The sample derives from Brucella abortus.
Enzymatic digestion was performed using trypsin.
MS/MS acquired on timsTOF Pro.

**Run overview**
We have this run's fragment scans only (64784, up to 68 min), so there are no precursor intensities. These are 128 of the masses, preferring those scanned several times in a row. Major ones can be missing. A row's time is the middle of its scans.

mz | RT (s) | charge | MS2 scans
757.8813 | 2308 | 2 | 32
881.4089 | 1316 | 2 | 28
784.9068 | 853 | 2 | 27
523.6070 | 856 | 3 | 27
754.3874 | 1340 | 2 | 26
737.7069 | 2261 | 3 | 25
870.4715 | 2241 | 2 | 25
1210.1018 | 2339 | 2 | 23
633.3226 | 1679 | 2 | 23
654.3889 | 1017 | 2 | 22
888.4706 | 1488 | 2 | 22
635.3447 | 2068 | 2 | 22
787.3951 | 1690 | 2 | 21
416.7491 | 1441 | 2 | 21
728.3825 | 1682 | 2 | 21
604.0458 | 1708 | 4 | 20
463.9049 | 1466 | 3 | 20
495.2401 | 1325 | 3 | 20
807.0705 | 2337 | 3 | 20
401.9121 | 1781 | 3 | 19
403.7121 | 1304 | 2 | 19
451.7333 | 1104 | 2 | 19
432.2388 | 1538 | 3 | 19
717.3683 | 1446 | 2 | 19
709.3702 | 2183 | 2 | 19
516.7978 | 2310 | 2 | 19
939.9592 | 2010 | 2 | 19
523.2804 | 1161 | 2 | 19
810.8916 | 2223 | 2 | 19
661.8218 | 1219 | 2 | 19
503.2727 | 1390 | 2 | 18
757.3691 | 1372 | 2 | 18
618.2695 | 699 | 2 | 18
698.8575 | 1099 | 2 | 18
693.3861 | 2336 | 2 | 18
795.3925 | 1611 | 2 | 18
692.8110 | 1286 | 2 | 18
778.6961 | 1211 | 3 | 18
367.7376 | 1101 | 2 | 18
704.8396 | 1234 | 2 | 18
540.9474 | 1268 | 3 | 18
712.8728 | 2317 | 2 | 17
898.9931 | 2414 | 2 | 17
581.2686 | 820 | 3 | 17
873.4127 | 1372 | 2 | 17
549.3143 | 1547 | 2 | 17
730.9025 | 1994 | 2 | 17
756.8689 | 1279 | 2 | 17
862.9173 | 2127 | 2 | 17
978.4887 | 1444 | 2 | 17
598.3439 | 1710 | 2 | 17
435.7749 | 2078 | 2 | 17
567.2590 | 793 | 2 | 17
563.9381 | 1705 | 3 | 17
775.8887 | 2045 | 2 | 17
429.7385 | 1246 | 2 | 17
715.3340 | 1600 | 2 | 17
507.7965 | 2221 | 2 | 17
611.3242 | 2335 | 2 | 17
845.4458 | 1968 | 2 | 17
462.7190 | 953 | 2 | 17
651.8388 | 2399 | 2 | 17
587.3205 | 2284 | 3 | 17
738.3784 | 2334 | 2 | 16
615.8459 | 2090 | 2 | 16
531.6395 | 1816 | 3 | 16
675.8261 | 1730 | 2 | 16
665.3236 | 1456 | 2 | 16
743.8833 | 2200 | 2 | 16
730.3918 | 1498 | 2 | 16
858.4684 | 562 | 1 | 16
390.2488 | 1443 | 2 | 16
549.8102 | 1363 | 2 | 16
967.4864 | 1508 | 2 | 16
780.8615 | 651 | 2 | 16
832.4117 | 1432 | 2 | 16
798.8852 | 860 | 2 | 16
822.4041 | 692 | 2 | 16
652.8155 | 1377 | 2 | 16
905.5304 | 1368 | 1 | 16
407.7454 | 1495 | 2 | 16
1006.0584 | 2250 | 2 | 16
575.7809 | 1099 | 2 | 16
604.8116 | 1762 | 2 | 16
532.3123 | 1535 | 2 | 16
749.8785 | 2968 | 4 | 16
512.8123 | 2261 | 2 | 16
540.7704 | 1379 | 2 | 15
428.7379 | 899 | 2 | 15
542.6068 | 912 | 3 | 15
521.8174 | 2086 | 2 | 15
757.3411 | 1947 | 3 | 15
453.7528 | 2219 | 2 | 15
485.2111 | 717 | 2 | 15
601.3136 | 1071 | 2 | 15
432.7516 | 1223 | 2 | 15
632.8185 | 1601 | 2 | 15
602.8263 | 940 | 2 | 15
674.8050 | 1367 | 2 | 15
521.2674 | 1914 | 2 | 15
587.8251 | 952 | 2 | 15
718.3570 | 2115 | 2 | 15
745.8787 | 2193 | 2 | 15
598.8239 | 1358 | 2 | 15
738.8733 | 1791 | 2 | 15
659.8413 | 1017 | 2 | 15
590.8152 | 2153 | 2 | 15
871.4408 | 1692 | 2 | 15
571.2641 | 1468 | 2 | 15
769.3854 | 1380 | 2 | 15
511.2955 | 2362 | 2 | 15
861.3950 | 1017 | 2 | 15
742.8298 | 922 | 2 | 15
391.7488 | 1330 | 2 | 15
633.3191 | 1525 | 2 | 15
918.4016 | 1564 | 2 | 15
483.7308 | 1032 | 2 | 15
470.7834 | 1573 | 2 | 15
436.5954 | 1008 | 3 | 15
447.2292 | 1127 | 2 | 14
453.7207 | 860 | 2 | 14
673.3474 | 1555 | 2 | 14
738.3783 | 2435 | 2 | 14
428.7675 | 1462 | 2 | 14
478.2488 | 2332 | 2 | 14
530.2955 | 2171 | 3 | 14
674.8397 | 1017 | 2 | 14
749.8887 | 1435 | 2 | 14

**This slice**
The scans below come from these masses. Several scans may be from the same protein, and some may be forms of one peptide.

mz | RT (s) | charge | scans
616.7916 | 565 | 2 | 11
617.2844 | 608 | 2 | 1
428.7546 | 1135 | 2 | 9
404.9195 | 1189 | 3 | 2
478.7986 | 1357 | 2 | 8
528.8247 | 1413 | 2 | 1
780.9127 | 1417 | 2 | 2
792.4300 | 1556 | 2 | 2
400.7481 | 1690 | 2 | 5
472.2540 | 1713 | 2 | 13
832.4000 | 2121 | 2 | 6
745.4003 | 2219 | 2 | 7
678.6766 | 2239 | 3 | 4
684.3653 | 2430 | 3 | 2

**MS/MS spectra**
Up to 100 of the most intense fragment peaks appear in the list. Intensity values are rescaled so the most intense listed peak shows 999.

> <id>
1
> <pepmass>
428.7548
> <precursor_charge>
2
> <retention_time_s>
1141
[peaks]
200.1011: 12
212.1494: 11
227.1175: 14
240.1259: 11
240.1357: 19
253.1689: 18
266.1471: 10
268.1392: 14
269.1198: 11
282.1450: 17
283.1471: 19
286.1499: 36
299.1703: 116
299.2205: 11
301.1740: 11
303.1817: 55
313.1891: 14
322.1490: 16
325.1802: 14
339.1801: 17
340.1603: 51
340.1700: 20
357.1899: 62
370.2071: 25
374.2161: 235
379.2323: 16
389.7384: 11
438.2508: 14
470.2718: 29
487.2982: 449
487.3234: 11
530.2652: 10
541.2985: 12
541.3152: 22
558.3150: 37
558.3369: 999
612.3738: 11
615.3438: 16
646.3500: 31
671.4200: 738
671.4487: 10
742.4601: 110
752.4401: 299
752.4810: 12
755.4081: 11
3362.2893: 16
Annotated peaks:
- y2, 303.18
- y3, 374.22
- y4, 487.30
- y5, 558.34
- y6, 671.42
- y7, 742.46
- b3, 299.17
- b4, 370.21
- y2-NH3, 286.15
- y3-NH3, 357.19
- y4-NH3, 470.27
- y5-NH3, 541.32
- b3-NH3, 282.15
- int. AQ, 200.10
- int. IAQ, 313.19
ID: NALAIAQR
Probability: 0.99
Competing matches: none in contention
Protein: Chaperone protein ClpB (clpB, Q57B27)

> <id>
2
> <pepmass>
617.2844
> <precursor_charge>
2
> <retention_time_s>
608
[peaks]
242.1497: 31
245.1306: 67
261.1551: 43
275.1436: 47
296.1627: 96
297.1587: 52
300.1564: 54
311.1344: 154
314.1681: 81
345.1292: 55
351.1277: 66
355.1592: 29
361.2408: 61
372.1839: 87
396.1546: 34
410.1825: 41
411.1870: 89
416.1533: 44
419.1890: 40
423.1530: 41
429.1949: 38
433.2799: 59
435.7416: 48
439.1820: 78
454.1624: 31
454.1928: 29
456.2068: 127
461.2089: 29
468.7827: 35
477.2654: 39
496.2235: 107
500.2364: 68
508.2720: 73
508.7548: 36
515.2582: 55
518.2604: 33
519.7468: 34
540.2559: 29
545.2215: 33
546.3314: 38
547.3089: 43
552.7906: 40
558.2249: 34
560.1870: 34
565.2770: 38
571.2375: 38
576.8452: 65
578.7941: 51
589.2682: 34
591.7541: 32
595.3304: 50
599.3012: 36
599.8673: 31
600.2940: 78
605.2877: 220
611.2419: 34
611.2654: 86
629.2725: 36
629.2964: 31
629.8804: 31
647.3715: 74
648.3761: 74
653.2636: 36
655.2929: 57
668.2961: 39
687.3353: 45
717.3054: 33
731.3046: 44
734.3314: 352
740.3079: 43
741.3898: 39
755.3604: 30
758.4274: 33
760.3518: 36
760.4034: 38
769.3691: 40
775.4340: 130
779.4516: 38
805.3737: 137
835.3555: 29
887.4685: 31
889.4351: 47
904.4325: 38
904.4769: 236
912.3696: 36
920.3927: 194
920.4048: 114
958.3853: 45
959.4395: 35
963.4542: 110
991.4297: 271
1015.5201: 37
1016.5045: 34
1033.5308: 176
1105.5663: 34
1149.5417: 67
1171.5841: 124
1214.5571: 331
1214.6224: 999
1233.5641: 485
Annotated peaks:
- y2, 261.16
- y4, 518.26
- y5, 605.29
- y6, 734.33
- y7, 805.37
- y8, 920.39
- y9, 991.43
- y9++, 496.22
- b3, 314.17
- b4, 429.19
- b5, 500.24
- b6, 629.27
- y3-H2O, 372.18
- y6-NH3, 717.31
- b3-H2O, 296.16
- b4-H2O, 411.19
- b6-H2O, 611.27
- parent, 1233.56
- int. LAD, 300.16
ID: Q[Deamidated]LADAESQENK
Probability: 0.99
Competing matches: none in contention
Protein: Chaperone protein ClpB (clpB, Q57B27)

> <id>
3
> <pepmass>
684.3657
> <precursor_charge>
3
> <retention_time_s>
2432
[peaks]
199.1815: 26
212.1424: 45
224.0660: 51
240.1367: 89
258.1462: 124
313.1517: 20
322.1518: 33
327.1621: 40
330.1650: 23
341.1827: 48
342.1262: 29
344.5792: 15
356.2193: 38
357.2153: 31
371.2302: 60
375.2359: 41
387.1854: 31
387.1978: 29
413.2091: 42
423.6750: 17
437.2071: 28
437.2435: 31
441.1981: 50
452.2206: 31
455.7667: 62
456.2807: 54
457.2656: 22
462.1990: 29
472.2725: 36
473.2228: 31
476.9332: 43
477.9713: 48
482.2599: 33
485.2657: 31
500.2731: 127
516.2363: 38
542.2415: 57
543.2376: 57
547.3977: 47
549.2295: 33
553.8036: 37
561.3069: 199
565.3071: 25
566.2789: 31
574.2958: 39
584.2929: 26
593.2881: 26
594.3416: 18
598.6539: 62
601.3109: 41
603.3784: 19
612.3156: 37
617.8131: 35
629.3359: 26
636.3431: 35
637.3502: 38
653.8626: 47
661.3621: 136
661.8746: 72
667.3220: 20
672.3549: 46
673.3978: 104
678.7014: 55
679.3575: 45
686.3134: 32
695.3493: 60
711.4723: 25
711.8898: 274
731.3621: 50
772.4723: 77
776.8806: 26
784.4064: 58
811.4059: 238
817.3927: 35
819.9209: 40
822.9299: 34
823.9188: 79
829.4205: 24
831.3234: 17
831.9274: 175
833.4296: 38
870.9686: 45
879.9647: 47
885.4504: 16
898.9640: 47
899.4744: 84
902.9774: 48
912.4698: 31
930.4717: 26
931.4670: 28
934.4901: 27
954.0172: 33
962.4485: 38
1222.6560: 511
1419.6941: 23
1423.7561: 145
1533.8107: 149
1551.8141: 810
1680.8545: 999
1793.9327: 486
Annotated peaks:
- y3, 375.24
- y6, 673.40
- y7, 772.47
- y10++, 561.31
- y11, 1222.66
- y12++, 661.36
- y13++, 711.89
- y14, 1551.81
- y15, 1680.85
- y16, 1793.93
- y16+++, 598.65
- y17++, 954.02
- y17+++, 636.34
- b3, 258.15
- b4, 371.23
- b5, 500.27
- b8, 829.42
- b9, 930.47
- y14-H2O, 1533.81
- y15-H2O++, 831.93
- b3-H2O, 240.14
- b5-H2O, 482.26
- b9-H2O, 912.47
- int. ETV, 330.17
- int. LLE, 356.22
- int. LEET, 473.22
- b9 isotope, 931.47
ID: GSLLEETVTPDHVAQVISR
Probability: 0.99
Competing matches: none in contention
Protein: Chaperone protein ClpB (clpB, Q57B27)

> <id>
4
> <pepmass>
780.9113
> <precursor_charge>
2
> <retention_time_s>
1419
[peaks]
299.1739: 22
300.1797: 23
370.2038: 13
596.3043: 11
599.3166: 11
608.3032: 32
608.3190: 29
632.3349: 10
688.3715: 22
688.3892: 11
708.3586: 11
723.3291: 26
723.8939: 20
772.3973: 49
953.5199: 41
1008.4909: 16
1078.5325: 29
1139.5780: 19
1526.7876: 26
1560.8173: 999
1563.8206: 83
Compared with scan 1, this peptide measures about 704.31 Da heavier. The peaks in common include scan 1's b3 and b4. Shifted by that mass: that scan's y3 to 1078.53 (y9 here).
Annotated peaks:
- y5, 608.30
- y6, 723.33
- y9, 1078.53
- y10++, 596.30
- y12++, 688.37
- y13++, 723.89
- b3, 299.17
- b4, 370.20
- b9, 953.52
- b11, 1139.58
- parent-NH3++, 772.40
- parent, 1560.82
ID: NALAIAQRN[Deamidated]GEFQK
Probability: 0.99
Competing matches: none in contention
Protein: Chaperone protein ClpB (clpB, Q57B27)

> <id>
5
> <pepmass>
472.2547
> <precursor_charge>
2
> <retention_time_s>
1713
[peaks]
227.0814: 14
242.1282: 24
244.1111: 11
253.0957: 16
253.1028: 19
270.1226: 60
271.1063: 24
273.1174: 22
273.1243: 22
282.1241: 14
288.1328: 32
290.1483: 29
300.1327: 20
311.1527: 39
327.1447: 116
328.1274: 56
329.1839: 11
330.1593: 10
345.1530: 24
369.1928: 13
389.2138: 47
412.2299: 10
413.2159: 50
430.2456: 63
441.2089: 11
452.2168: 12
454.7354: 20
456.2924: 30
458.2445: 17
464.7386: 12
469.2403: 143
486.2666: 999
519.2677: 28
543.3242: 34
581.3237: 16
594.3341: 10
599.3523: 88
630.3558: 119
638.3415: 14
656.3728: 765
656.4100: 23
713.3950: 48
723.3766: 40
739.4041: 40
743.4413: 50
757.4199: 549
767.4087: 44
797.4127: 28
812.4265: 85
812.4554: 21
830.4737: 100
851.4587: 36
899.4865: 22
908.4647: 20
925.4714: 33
Annotated peaks:
- y2, 290.15
- y3, 389.21
- y4, 486.27
- y5, 599.35
- y6, 656.37
- y7, 757.42
- b2, 288.13
- b3, 345.15
- b4, 458.24
- y2-NH3, 273.12
- y4-NH3, 469.24
- y7-H2O, 739.40
- b2-H2O, 270.12
- b3-H2O, 327.14
- a4, 430.25
ID: WTGIPVDR
Probability: 0.99
Competing matches: none in contention
Protein: Chaperone protein ClpB (clpB, Q57B27)
Further peaks fit a co-eluting peptide: ISISSPIAR (2+), giving y4 456.29, y5 543.32, y6 630.36, y7 743.44, y8 830.47

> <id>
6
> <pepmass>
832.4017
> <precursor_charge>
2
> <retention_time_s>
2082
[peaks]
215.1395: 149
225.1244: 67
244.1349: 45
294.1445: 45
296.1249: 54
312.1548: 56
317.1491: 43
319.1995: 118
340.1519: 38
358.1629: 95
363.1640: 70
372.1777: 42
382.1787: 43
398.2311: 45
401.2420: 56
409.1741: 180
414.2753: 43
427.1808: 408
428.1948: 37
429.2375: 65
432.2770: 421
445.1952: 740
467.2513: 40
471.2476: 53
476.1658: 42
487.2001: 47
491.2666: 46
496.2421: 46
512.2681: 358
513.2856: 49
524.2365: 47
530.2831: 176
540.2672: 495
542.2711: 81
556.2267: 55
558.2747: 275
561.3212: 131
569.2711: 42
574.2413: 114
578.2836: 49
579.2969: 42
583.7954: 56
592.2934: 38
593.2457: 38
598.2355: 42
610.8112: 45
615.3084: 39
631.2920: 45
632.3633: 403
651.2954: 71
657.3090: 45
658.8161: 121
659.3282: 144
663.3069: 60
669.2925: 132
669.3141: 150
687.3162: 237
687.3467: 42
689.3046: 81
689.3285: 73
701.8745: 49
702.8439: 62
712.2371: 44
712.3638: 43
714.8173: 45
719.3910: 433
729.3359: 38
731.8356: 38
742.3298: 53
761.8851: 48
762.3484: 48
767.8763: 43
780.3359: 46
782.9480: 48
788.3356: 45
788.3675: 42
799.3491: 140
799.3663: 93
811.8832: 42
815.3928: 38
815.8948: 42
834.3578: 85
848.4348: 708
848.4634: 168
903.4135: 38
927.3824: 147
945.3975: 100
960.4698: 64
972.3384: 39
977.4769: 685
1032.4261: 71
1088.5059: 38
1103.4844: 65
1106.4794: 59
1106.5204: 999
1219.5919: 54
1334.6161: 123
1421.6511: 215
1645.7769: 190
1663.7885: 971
Annotated peaks:
- y3, 319.20
- y4, 432.28
- y5, 561.32
- y6, 632.36
- y7, 719.39
- y8, 848.43
- y9, 977.48
- y10, 1106.52
- y11, 1219.59
- y12, 1334.62
- y13, 1421.65
- y14++, 767.88
- b4, 445.20
- b5, 558.27
- b6, 687.32
- b8, 945.40
- b9, 1032.43
- b10, 1103.48
- y4-H2O, 414.28
- y9-NH3, 960.47
- y10-H2O, 1088.51
- y12-H2O++, 658.82
- b2-H2O, 225.12
- b3-H2O, 312.15
- b4-H2O, 427.18
- b5-H2O, 540.27
- b6-H2O, 669.31
- b8-H2O, 927.38
- a2, 215.14
- a5, 530.28
- parent, 1663.79
- int. LEE, 372.18
- int. DLEE, 487.20
ID: ELSDLEEESAELTAK
Probability: 0.99
Competing matches: none in contention
Protein: Chaperone protein ClpB (clpB, Q57B27)

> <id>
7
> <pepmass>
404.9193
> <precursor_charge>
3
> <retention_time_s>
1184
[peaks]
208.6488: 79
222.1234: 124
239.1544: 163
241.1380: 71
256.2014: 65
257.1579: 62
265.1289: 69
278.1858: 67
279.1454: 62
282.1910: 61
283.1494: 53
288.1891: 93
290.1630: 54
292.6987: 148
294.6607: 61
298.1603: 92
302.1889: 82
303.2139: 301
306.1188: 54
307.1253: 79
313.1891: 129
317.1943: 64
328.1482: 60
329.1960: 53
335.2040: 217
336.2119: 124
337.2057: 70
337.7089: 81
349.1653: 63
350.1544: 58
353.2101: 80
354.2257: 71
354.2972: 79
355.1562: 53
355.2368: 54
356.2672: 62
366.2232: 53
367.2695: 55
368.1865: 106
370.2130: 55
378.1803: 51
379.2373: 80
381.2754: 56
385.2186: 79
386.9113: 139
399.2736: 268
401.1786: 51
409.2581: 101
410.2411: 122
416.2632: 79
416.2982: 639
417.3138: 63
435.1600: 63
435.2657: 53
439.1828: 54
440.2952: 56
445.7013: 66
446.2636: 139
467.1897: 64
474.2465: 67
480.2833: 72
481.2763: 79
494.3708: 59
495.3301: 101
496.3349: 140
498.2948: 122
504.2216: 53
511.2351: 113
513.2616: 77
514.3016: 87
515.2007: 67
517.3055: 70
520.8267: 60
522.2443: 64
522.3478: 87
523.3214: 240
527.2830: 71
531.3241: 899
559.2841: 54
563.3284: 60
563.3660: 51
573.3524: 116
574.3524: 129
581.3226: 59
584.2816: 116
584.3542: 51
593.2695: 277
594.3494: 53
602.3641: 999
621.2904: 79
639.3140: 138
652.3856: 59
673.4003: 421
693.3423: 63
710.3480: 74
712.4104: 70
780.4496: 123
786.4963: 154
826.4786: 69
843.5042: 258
Annotated peaks:
- y2, 303.21
- y3, 416.30
- y3++, 208.65
- y4, 531.32
- y5, 602.36
- y6, 673.40
- y6++, 337.21
- y7, 786.50
- y8, 843.50
- b2, 257.16
- y3-NH3, 399.27
- y4-NH3, 514.30
- y5-H2O, 584.35
- y8-NH3, 826.48
- b2-H2O, 239.15
- b4-H2O, 409.26
- b4-NH3, 410.24
- b5-H2O, 522.35
- b5-NH3, 523.32
- int. GLAA, 313.19
- int. LGLA, 355.24
ID: QKLGLAADLKR
Probability: 0.99
Competing matches: none in contention
Protein: Chaperone protein ClpB (clpB, Q57B27)

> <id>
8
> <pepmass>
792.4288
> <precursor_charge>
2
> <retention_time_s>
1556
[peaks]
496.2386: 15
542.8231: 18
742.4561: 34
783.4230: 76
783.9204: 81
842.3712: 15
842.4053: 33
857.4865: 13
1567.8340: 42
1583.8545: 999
Annotated peaks:
- y7, 742.46
- y8, 857.49
- y10++, 542.82
- b7, 842.41
- parent-H2O++, 783.42
- parent-NH3++, 783.92
- parent, 1583.85
ID: QLEEARN[Deamidated]ALAIAQR
Probability: 0.60
Competing matches: none in contention
Protein: Chaperone protein ClpB (clpB, Q57B27), if the peptide is right

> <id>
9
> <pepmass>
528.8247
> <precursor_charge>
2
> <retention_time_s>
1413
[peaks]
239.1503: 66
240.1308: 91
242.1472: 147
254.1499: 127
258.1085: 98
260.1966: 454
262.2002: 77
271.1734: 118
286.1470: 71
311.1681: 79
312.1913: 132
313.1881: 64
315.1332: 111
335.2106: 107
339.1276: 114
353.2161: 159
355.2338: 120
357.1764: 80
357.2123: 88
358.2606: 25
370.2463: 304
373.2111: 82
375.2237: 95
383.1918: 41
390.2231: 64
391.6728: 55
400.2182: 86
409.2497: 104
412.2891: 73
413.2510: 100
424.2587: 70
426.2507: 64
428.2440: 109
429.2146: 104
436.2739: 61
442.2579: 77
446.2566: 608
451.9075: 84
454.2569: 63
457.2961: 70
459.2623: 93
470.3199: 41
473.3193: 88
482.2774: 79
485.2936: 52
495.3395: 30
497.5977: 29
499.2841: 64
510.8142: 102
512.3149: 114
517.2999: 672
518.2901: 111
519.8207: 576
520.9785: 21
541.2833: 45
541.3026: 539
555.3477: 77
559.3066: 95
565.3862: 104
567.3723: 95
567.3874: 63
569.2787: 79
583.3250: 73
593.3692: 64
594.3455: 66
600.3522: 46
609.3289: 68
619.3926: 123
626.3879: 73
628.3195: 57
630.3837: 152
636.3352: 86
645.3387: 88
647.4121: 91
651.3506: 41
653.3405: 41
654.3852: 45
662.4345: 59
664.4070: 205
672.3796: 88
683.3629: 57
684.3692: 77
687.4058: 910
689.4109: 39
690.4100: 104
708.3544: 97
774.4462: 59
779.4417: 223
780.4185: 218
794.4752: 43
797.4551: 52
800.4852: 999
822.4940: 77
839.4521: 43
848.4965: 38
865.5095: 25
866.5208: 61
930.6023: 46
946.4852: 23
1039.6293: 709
Compared with scan 7, the neutral mass is about 156.10 Da lighter. Moved by the same mass: that scan's y3 to 260.20 (y2 here), y4 to 375.22 (y3 here), y5 to 446.26 (y4 here), y6 to 517.30 (y5 here), y7 to 630.38 (y6 here).
Annotated peaks:
- y2, 260.20
- y3, 375.22
- y4, 446.26
- y5, 517.30
- y6, 630.38
- y7, 687.41
- y8, 800.49
- b3, 370.25
- b8, 797.46
- y3-H2O, 357.21
- y5-H2O, 499.28
- b2-H2O, 239.15
- b2-NH3, 240.13
- b3-NH3, 353.22
- b7-H2O, 664.41
- b8-H2O, 779.44
- b8-NH3, 780.42
- b8-H2O++, 390.22
- parent-H2O++, 519.82
- int. AAD, 258.11
- int. GLAA, 313.19
- int. LGLA, 355.23
ID: QKLGLAADLK
Probability: 0.99
Competing matches: none in contention
Protein: Chaperone protein ClpB (clpB, Q57B27)

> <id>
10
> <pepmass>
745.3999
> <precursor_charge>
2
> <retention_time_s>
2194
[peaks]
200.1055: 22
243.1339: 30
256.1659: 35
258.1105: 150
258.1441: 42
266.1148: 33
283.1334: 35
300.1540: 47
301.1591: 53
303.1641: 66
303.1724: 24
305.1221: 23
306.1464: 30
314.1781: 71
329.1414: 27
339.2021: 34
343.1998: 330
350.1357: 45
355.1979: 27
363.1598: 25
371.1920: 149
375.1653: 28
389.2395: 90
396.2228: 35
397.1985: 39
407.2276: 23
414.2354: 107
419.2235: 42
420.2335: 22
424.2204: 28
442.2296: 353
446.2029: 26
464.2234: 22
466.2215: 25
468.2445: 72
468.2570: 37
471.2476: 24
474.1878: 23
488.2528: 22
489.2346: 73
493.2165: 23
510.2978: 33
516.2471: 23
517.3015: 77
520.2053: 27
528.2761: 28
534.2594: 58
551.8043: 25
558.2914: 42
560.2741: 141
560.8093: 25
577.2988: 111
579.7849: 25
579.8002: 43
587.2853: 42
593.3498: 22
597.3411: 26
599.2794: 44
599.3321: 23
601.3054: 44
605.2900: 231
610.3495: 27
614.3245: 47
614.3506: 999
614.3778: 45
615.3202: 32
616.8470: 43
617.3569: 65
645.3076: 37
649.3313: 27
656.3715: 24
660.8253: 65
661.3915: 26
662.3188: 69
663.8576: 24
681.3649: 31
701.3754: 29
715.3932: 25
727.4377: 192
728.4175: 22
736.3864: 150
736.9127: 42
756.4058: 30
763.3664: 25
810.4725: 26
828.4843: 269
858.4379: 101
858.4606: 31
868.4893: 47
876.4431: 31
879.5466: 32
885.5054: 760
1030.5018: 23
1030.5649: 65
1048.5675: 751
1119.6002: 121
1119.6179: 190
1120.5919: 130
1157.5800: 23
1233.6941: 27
Annotated peaks:
- y3, 389.24
- y4, 517.30
- y5, 614.35
- y6, 727.44
- y7, 828.48
- y8, 885.51
- y9, 1048.57
- y10, 1119.60
- y11++, 616.85
- y12++, 681.36
- b3, 258.11
- b4, 371.19
- b5, 442.23
- b6, 605.29
- b7, 662.32
- b8, 763.37
- b9, 876.44
- y2-H2O, 258.14
- y7-H2O, 810.47
- y8-NH3, 868.49
- y9-H2O, 1030.56
- y13-NH3++, 701.38
- b5-H2O, 424.22
- b6-H2O, 587.29
- b9-H2O, 858.44
- a4, 343.20
- a5, 414.24
- a6, 577.30
- parent-H2O++, 736.39
- int. EL, 243.13
- int. GEL, 300.15
- int. IPQ, 339.20
- int. PQLE, 468.24
ID: AGELAYGTIPQLEK
Probability: 0.99
Competing matches: none in contention
Protein: Chaperone protein ClpB (clpB, Q57B27)

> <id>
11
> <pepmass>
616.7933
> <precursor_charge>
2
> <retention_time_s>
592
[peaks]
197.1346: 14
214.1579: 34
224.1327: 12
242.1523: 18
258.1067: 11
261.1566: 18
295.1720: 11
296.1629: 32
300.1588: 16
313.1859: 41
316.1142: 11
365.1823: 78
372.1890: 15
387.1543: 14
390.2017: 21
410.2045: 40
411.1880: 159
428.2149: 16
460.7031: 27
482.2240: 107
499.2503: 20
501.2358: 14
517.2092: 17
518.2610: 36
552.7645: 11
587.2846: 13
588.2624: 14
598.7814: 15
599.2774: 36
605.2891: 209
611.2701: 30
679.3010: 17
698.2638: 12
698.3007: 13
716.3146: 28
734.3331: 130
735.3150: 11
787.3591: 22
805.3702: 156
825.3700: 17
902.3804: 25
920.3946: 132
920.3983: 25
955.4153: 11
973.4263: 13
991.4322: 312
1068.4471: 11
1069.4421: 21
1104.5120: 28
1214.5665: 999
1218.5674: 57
Compared with scan 2, the neutral mass is about 0.98 Da lighter. Shared peaks include scan 2's y2, y4, y5, y6, y7, y8 and y9. Shifted by that mass: scan 2's b3 to 313.19, b4 to 428.21, b5 to 499.25.
Annotated peaks:
- y2, 261.16
- y3, 390.20
- y4, 518.26
- y5, 605.29
- y6, 734.33
- y7, 805.37
- y8, 920.39
- y8++, 460.70
- y9, 991.43
- y10, 1104.51
- y10++, 552.76
- b2, 242.15
- b3, 313.19
- b4, 428.21
- b5, 499.25
- y3-H2O, 372.19
- y4-NH3, 501.24
- y5-H2O, 587.28
- y5-NH3, 588.26
- y6-H2O, 716.31
- y7-H2O, 787.36
- y8-H2O, 902.38
- y9-H2O, 973.43
- b3-H2O, 295.17
- b3-NH3, 296.16
- b4-H2O, 410.20
- b4-NH3, 411.19
- b5-NH3, 482.22
- b6-NH3, 611.27
- b7-NH3, 698.30
- b8-H2O, 825.37
- b9-NH3, 955.42
- b10-H2O, 1068.45
- b10-NH3, 1069.44
- a2, 214.16
- int. QE, 258.11
- int. LAD, 300.16
- int. DAE, 316.11
- int. ADAE, 387.15
ID: QLADAESQENK
Probability: 0.99
Competing matches: none in contention
Protein: Chaperone protein ClpB (clpB, Q57B27)

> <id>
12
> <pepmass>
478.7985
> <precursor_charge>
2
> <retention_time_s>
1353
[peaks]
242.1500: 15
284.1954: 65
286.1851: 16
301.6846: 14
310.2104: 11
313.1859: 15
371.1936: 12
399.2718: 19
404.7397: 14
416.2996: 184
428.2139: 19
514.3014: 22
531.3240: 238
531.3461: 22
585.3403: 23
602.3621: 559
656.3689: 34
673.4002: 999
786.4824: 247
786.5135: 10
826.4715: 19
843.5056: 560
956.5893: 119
Compared with scan 7, the neutral mass is about 256.15 Da lighter. Shared peaks include scan 7's y3, y4, y5, y6, y7 and y8.
Annotated peaks:
- y3, 416.30
- y4, 531.32
- y5, 602.36
- y5++, 301.68
- y6, 673.40
- y7, 786.48
- y8, 843.51
- b3, 284.20
- y2-NH3, 286.19
- y3-NH3, 399.27
- y4-NH3, 514.30
- y5-NH3, 585.34
- y6-NH3, 656.37
- y8-NH3, 826.47
- parent, 956.59
- int. GLA, 242.15
- int. GLAA, 313.19
- int. LAAD, 371.19
ID: LGLAADLKR
Probability: 0.99
Competing matches: none in contention
Protein: Chaperone protein ClpB (clpB, Q57B27)

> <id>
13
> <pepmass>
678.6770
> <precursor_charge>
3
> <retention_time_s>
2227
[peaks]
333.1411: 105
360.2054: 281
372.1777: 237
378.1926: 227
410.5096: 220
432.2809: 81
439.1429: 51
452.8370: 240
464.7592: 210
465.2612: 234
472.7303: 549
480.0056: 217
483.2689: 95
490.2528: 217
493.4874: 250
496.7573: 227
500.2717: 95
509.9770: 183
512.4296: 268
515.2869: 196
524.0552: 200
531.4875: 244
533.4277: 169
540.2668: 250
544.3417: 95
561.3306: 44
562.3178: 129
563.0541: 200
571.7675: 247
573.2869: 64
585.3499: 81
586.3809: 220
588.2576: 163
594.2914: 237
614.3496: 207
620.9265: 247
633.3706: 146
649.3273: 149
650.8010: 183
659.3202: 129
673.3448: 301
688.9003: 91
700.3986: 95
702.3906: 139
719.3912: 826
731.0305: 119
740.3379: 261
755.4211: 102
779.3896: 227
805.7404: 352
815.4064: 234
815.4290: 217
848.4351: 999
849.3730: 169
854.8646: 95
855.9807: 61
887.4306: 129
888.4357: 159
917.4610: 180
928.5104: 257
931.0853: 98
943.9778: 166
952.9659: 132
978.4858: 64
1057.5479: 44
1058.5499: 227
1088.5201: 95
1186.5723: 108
Compared with scan 6, the neutral mass is about 370.22 Da heavier. Shared peaks include scan 6's y4, y5, y7 and y8. Moved by the same mass: that scan's b4 to 815.41 (b7 here), b5 to 928.51 (b8 here), b6 to 1057.55 (b9 here).
Annotated peaks:
- y4, 432.28
- y5, 561.33
- y7, 719.39
- y7++, 360.21
- y8, 848.44
- b4, 500.27
- b6, 700.40
- b7, 815.41
- b8, 928.51
- b8++, 464.76
- b9, 1057.55
- b10, 1186.57
- y6-H2O, 614.35
- y10-H2O, 1088.52
- y16-H2O++, 887.43
- int. LEE, 372.18
- b8++ isotope, 465.26
ID: IEKELSDLEEESAELTAK
Probability: 0.99
Competing matches: none in contention
Protein: Chaperone protein ClpB (clpB, Q57B27)

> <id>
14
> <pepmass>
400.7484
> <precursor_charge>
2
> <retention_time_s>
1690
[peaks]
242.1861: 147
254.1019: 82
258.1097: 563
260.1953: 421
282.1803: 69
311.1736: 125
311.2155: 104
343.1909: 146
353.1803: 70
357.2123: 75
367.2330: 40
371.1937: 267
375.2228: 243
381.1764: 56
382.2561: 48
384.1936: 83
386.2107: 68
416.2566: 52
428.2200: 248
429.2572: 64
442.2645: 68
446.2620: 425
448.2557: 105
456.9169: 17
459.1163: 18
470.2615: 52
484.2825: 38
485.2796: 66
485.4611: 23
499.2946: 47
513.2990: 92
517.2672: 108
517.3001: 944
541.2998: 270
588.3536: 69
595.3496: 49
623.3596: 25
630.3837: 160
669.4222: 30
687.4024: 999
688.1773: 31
Relative to scan 12, the neutral mass is about 156.10 Da lighter. Moved by the same mass: that scan's y3 to 260.20 (y2 here), y4 to 375.22 (y3 here), y5 to 446.26 (y4 here), y6 to 517.30 (y5 here), y7 to 630.38 (y6 here).
Annotated peaks:
- y2, 260.20
- y3, 375.22
- y4, 446.26
- y5, 517.30
- y6, 630.38
- y7, 687.40
- b6, 541.30
- y2-H2O, 242.19
- y3-H2O, 357.21
- y5-H2O, 499.29
- int. AAD, 258.11
- int. LAAD, 371.19
ID: LGLAADLK
Probability: 0.99
Competing matches: none in contention
Protein: Chaperone protein ClpB (clpB, Q57B27)

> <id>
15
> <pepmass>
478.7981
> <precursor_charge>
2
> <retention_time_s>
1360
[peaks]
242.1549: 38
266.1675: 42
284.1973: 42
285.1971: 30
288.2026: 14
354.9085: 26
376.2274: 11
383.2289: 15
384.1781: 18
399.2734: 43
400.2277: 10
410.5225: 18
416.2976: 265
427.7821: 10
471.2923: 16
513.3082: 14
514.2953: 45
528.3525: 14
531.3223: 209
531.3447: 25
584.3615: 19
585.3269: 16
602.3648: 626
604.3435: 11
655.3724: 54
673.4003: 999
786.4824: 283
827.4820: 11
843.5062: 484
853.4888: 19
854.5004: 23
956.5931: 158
The same precursor as scan 12 and at about the same time. Recurring here: that scan's b3, y3, y4, y5, y6, y7 and y8.
Annotated peaks:
- y3, 416.30
- y4, 531.32
- y4++, 266.17
- y5, 602.36
- y6, 673.40
- y7, 786.48
- y8, 843.51
- b3, 284.20
- y3-NH3, 399.27
- y4-H2O, 513.31
- y4-NH3, 514.30
- y5-H2O, 584.36
- y5-NH3, 585.33
- b8-NH3++, 383.23
- parent, 956.59
ID: LGLAADLKR
Probability: 0.99
Competing matches: none in contention
Protein: Chaperone protein ClpB (clpB, Q57B27)

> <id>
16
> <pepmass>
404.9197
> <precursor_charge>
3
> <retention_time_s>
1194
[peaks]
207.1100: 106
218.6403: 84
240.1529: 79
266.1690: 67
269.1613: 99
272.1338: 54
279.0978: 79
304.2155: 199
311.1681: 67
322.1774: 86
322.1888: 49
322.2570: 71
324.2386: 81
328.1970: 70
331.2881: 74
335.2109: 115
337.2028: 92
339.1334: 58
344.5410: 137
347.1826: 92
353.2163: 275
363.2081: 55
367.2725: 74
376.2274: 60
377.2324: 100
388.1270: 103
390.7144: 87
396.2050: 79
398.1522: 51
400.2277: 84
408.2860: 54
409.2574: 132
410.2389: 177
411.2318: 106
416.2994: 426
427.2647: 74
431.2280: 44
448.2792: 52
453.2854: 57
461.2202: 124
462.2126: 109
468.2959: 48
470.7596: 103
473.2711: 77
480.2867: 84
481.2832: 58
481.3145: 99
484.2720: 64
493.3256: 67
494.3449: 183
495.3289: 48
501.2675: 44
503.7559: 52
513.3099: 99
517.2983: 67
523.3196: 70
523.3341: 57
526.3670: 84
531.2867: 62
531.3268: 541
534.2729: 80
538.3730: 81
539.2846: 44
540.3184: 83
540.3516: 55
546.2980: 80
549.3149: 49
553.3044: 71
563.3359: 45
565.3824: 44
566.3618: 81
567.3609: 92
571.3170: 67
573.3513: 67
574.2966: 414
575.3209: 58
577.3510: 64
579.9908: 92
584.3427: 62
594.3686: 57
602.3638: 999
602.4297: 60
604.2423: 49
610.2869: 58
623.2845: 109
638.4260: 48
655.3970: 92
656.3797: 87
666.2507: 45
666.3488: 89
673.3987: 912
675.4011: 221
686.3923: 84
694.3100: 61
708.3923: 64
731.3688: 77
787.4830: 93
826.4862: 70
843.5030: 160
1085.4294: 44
The same precursor as scan 7 and at about the same time. The peaks in common include scan 7's y3, y4, y5, y6, y6++ and y8.
Annotated peaks:
- y3, 416.30
- y4, 531.33
- y4++, 266.17
- y5, 602.36
- y6, 673.40
- y6++, 337.20
- y8, 843.50
- b4, 427.26
- b5, 540.35
- y4-H2O, 513.31
- y5-H2O, 584.34
- y6-H2O, 655.40
- y6-NH3, 656.38
- y6-H2O++, 328.20
- y8-NH3, 826.49
- b3-NH3, 353.22
- b4-H2O, 409.26
- b4-NH3, 410.24
- b5-NH3, 523.32
- b6-NH3, 594.37
- b8-NH3++, 390.71
ID: QKLGLAADLKR
Probability: 0.99
Competing matches: none in contention
Protein: Chaperone protein ClpB (clpB, Q57B27)

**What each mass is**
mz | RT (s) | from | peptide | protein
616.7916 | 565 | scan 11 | QLADAESQENK | clpB
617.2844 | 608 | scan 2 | Q[Deamidated]LADAESQENK | clpB
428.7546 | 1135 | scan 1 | NALAIAQR | clpB
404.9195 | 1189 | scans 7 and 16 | QKLGLAADLKR | clpB
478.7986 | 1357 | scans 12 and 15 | LGLAADLKR | clpB
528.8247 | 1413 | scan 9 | QKLGLAADLK | clpB
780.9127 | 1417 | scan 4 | NALAIAQRN[Deamidated]GEFQK | clpB
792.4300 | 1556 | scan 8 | QLEEARN[Deamidated]ALAIAQR (uncertain) | clpB, if the peptide is right
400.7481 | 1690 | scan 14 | LGLAADLK | clpB
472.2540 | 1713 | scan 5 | WTGIPVDR | clpB
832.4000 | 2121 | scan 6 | ELSDLEEESAELTAK | clpB
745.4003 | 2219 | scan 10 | AGELAYGTIPQLEK | clpB
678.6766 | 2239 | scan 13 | IEKELSDLEEESAELTAK | clpB
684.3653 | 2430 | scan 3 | GSLLEETVTPDHVAQVISR | clpB

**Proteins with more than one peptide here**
- Scans 1, 2, 3, 4, 5, 6, 7, 9, 10, 11, 12, 13, 14, 15 and 16: 12 peptides of Chaperone protein ClpB (clpB, Q57B27). These scans cover residues 445-462, 468-478 and 485-550 of its 874 residues. Scan 8 may belong here too.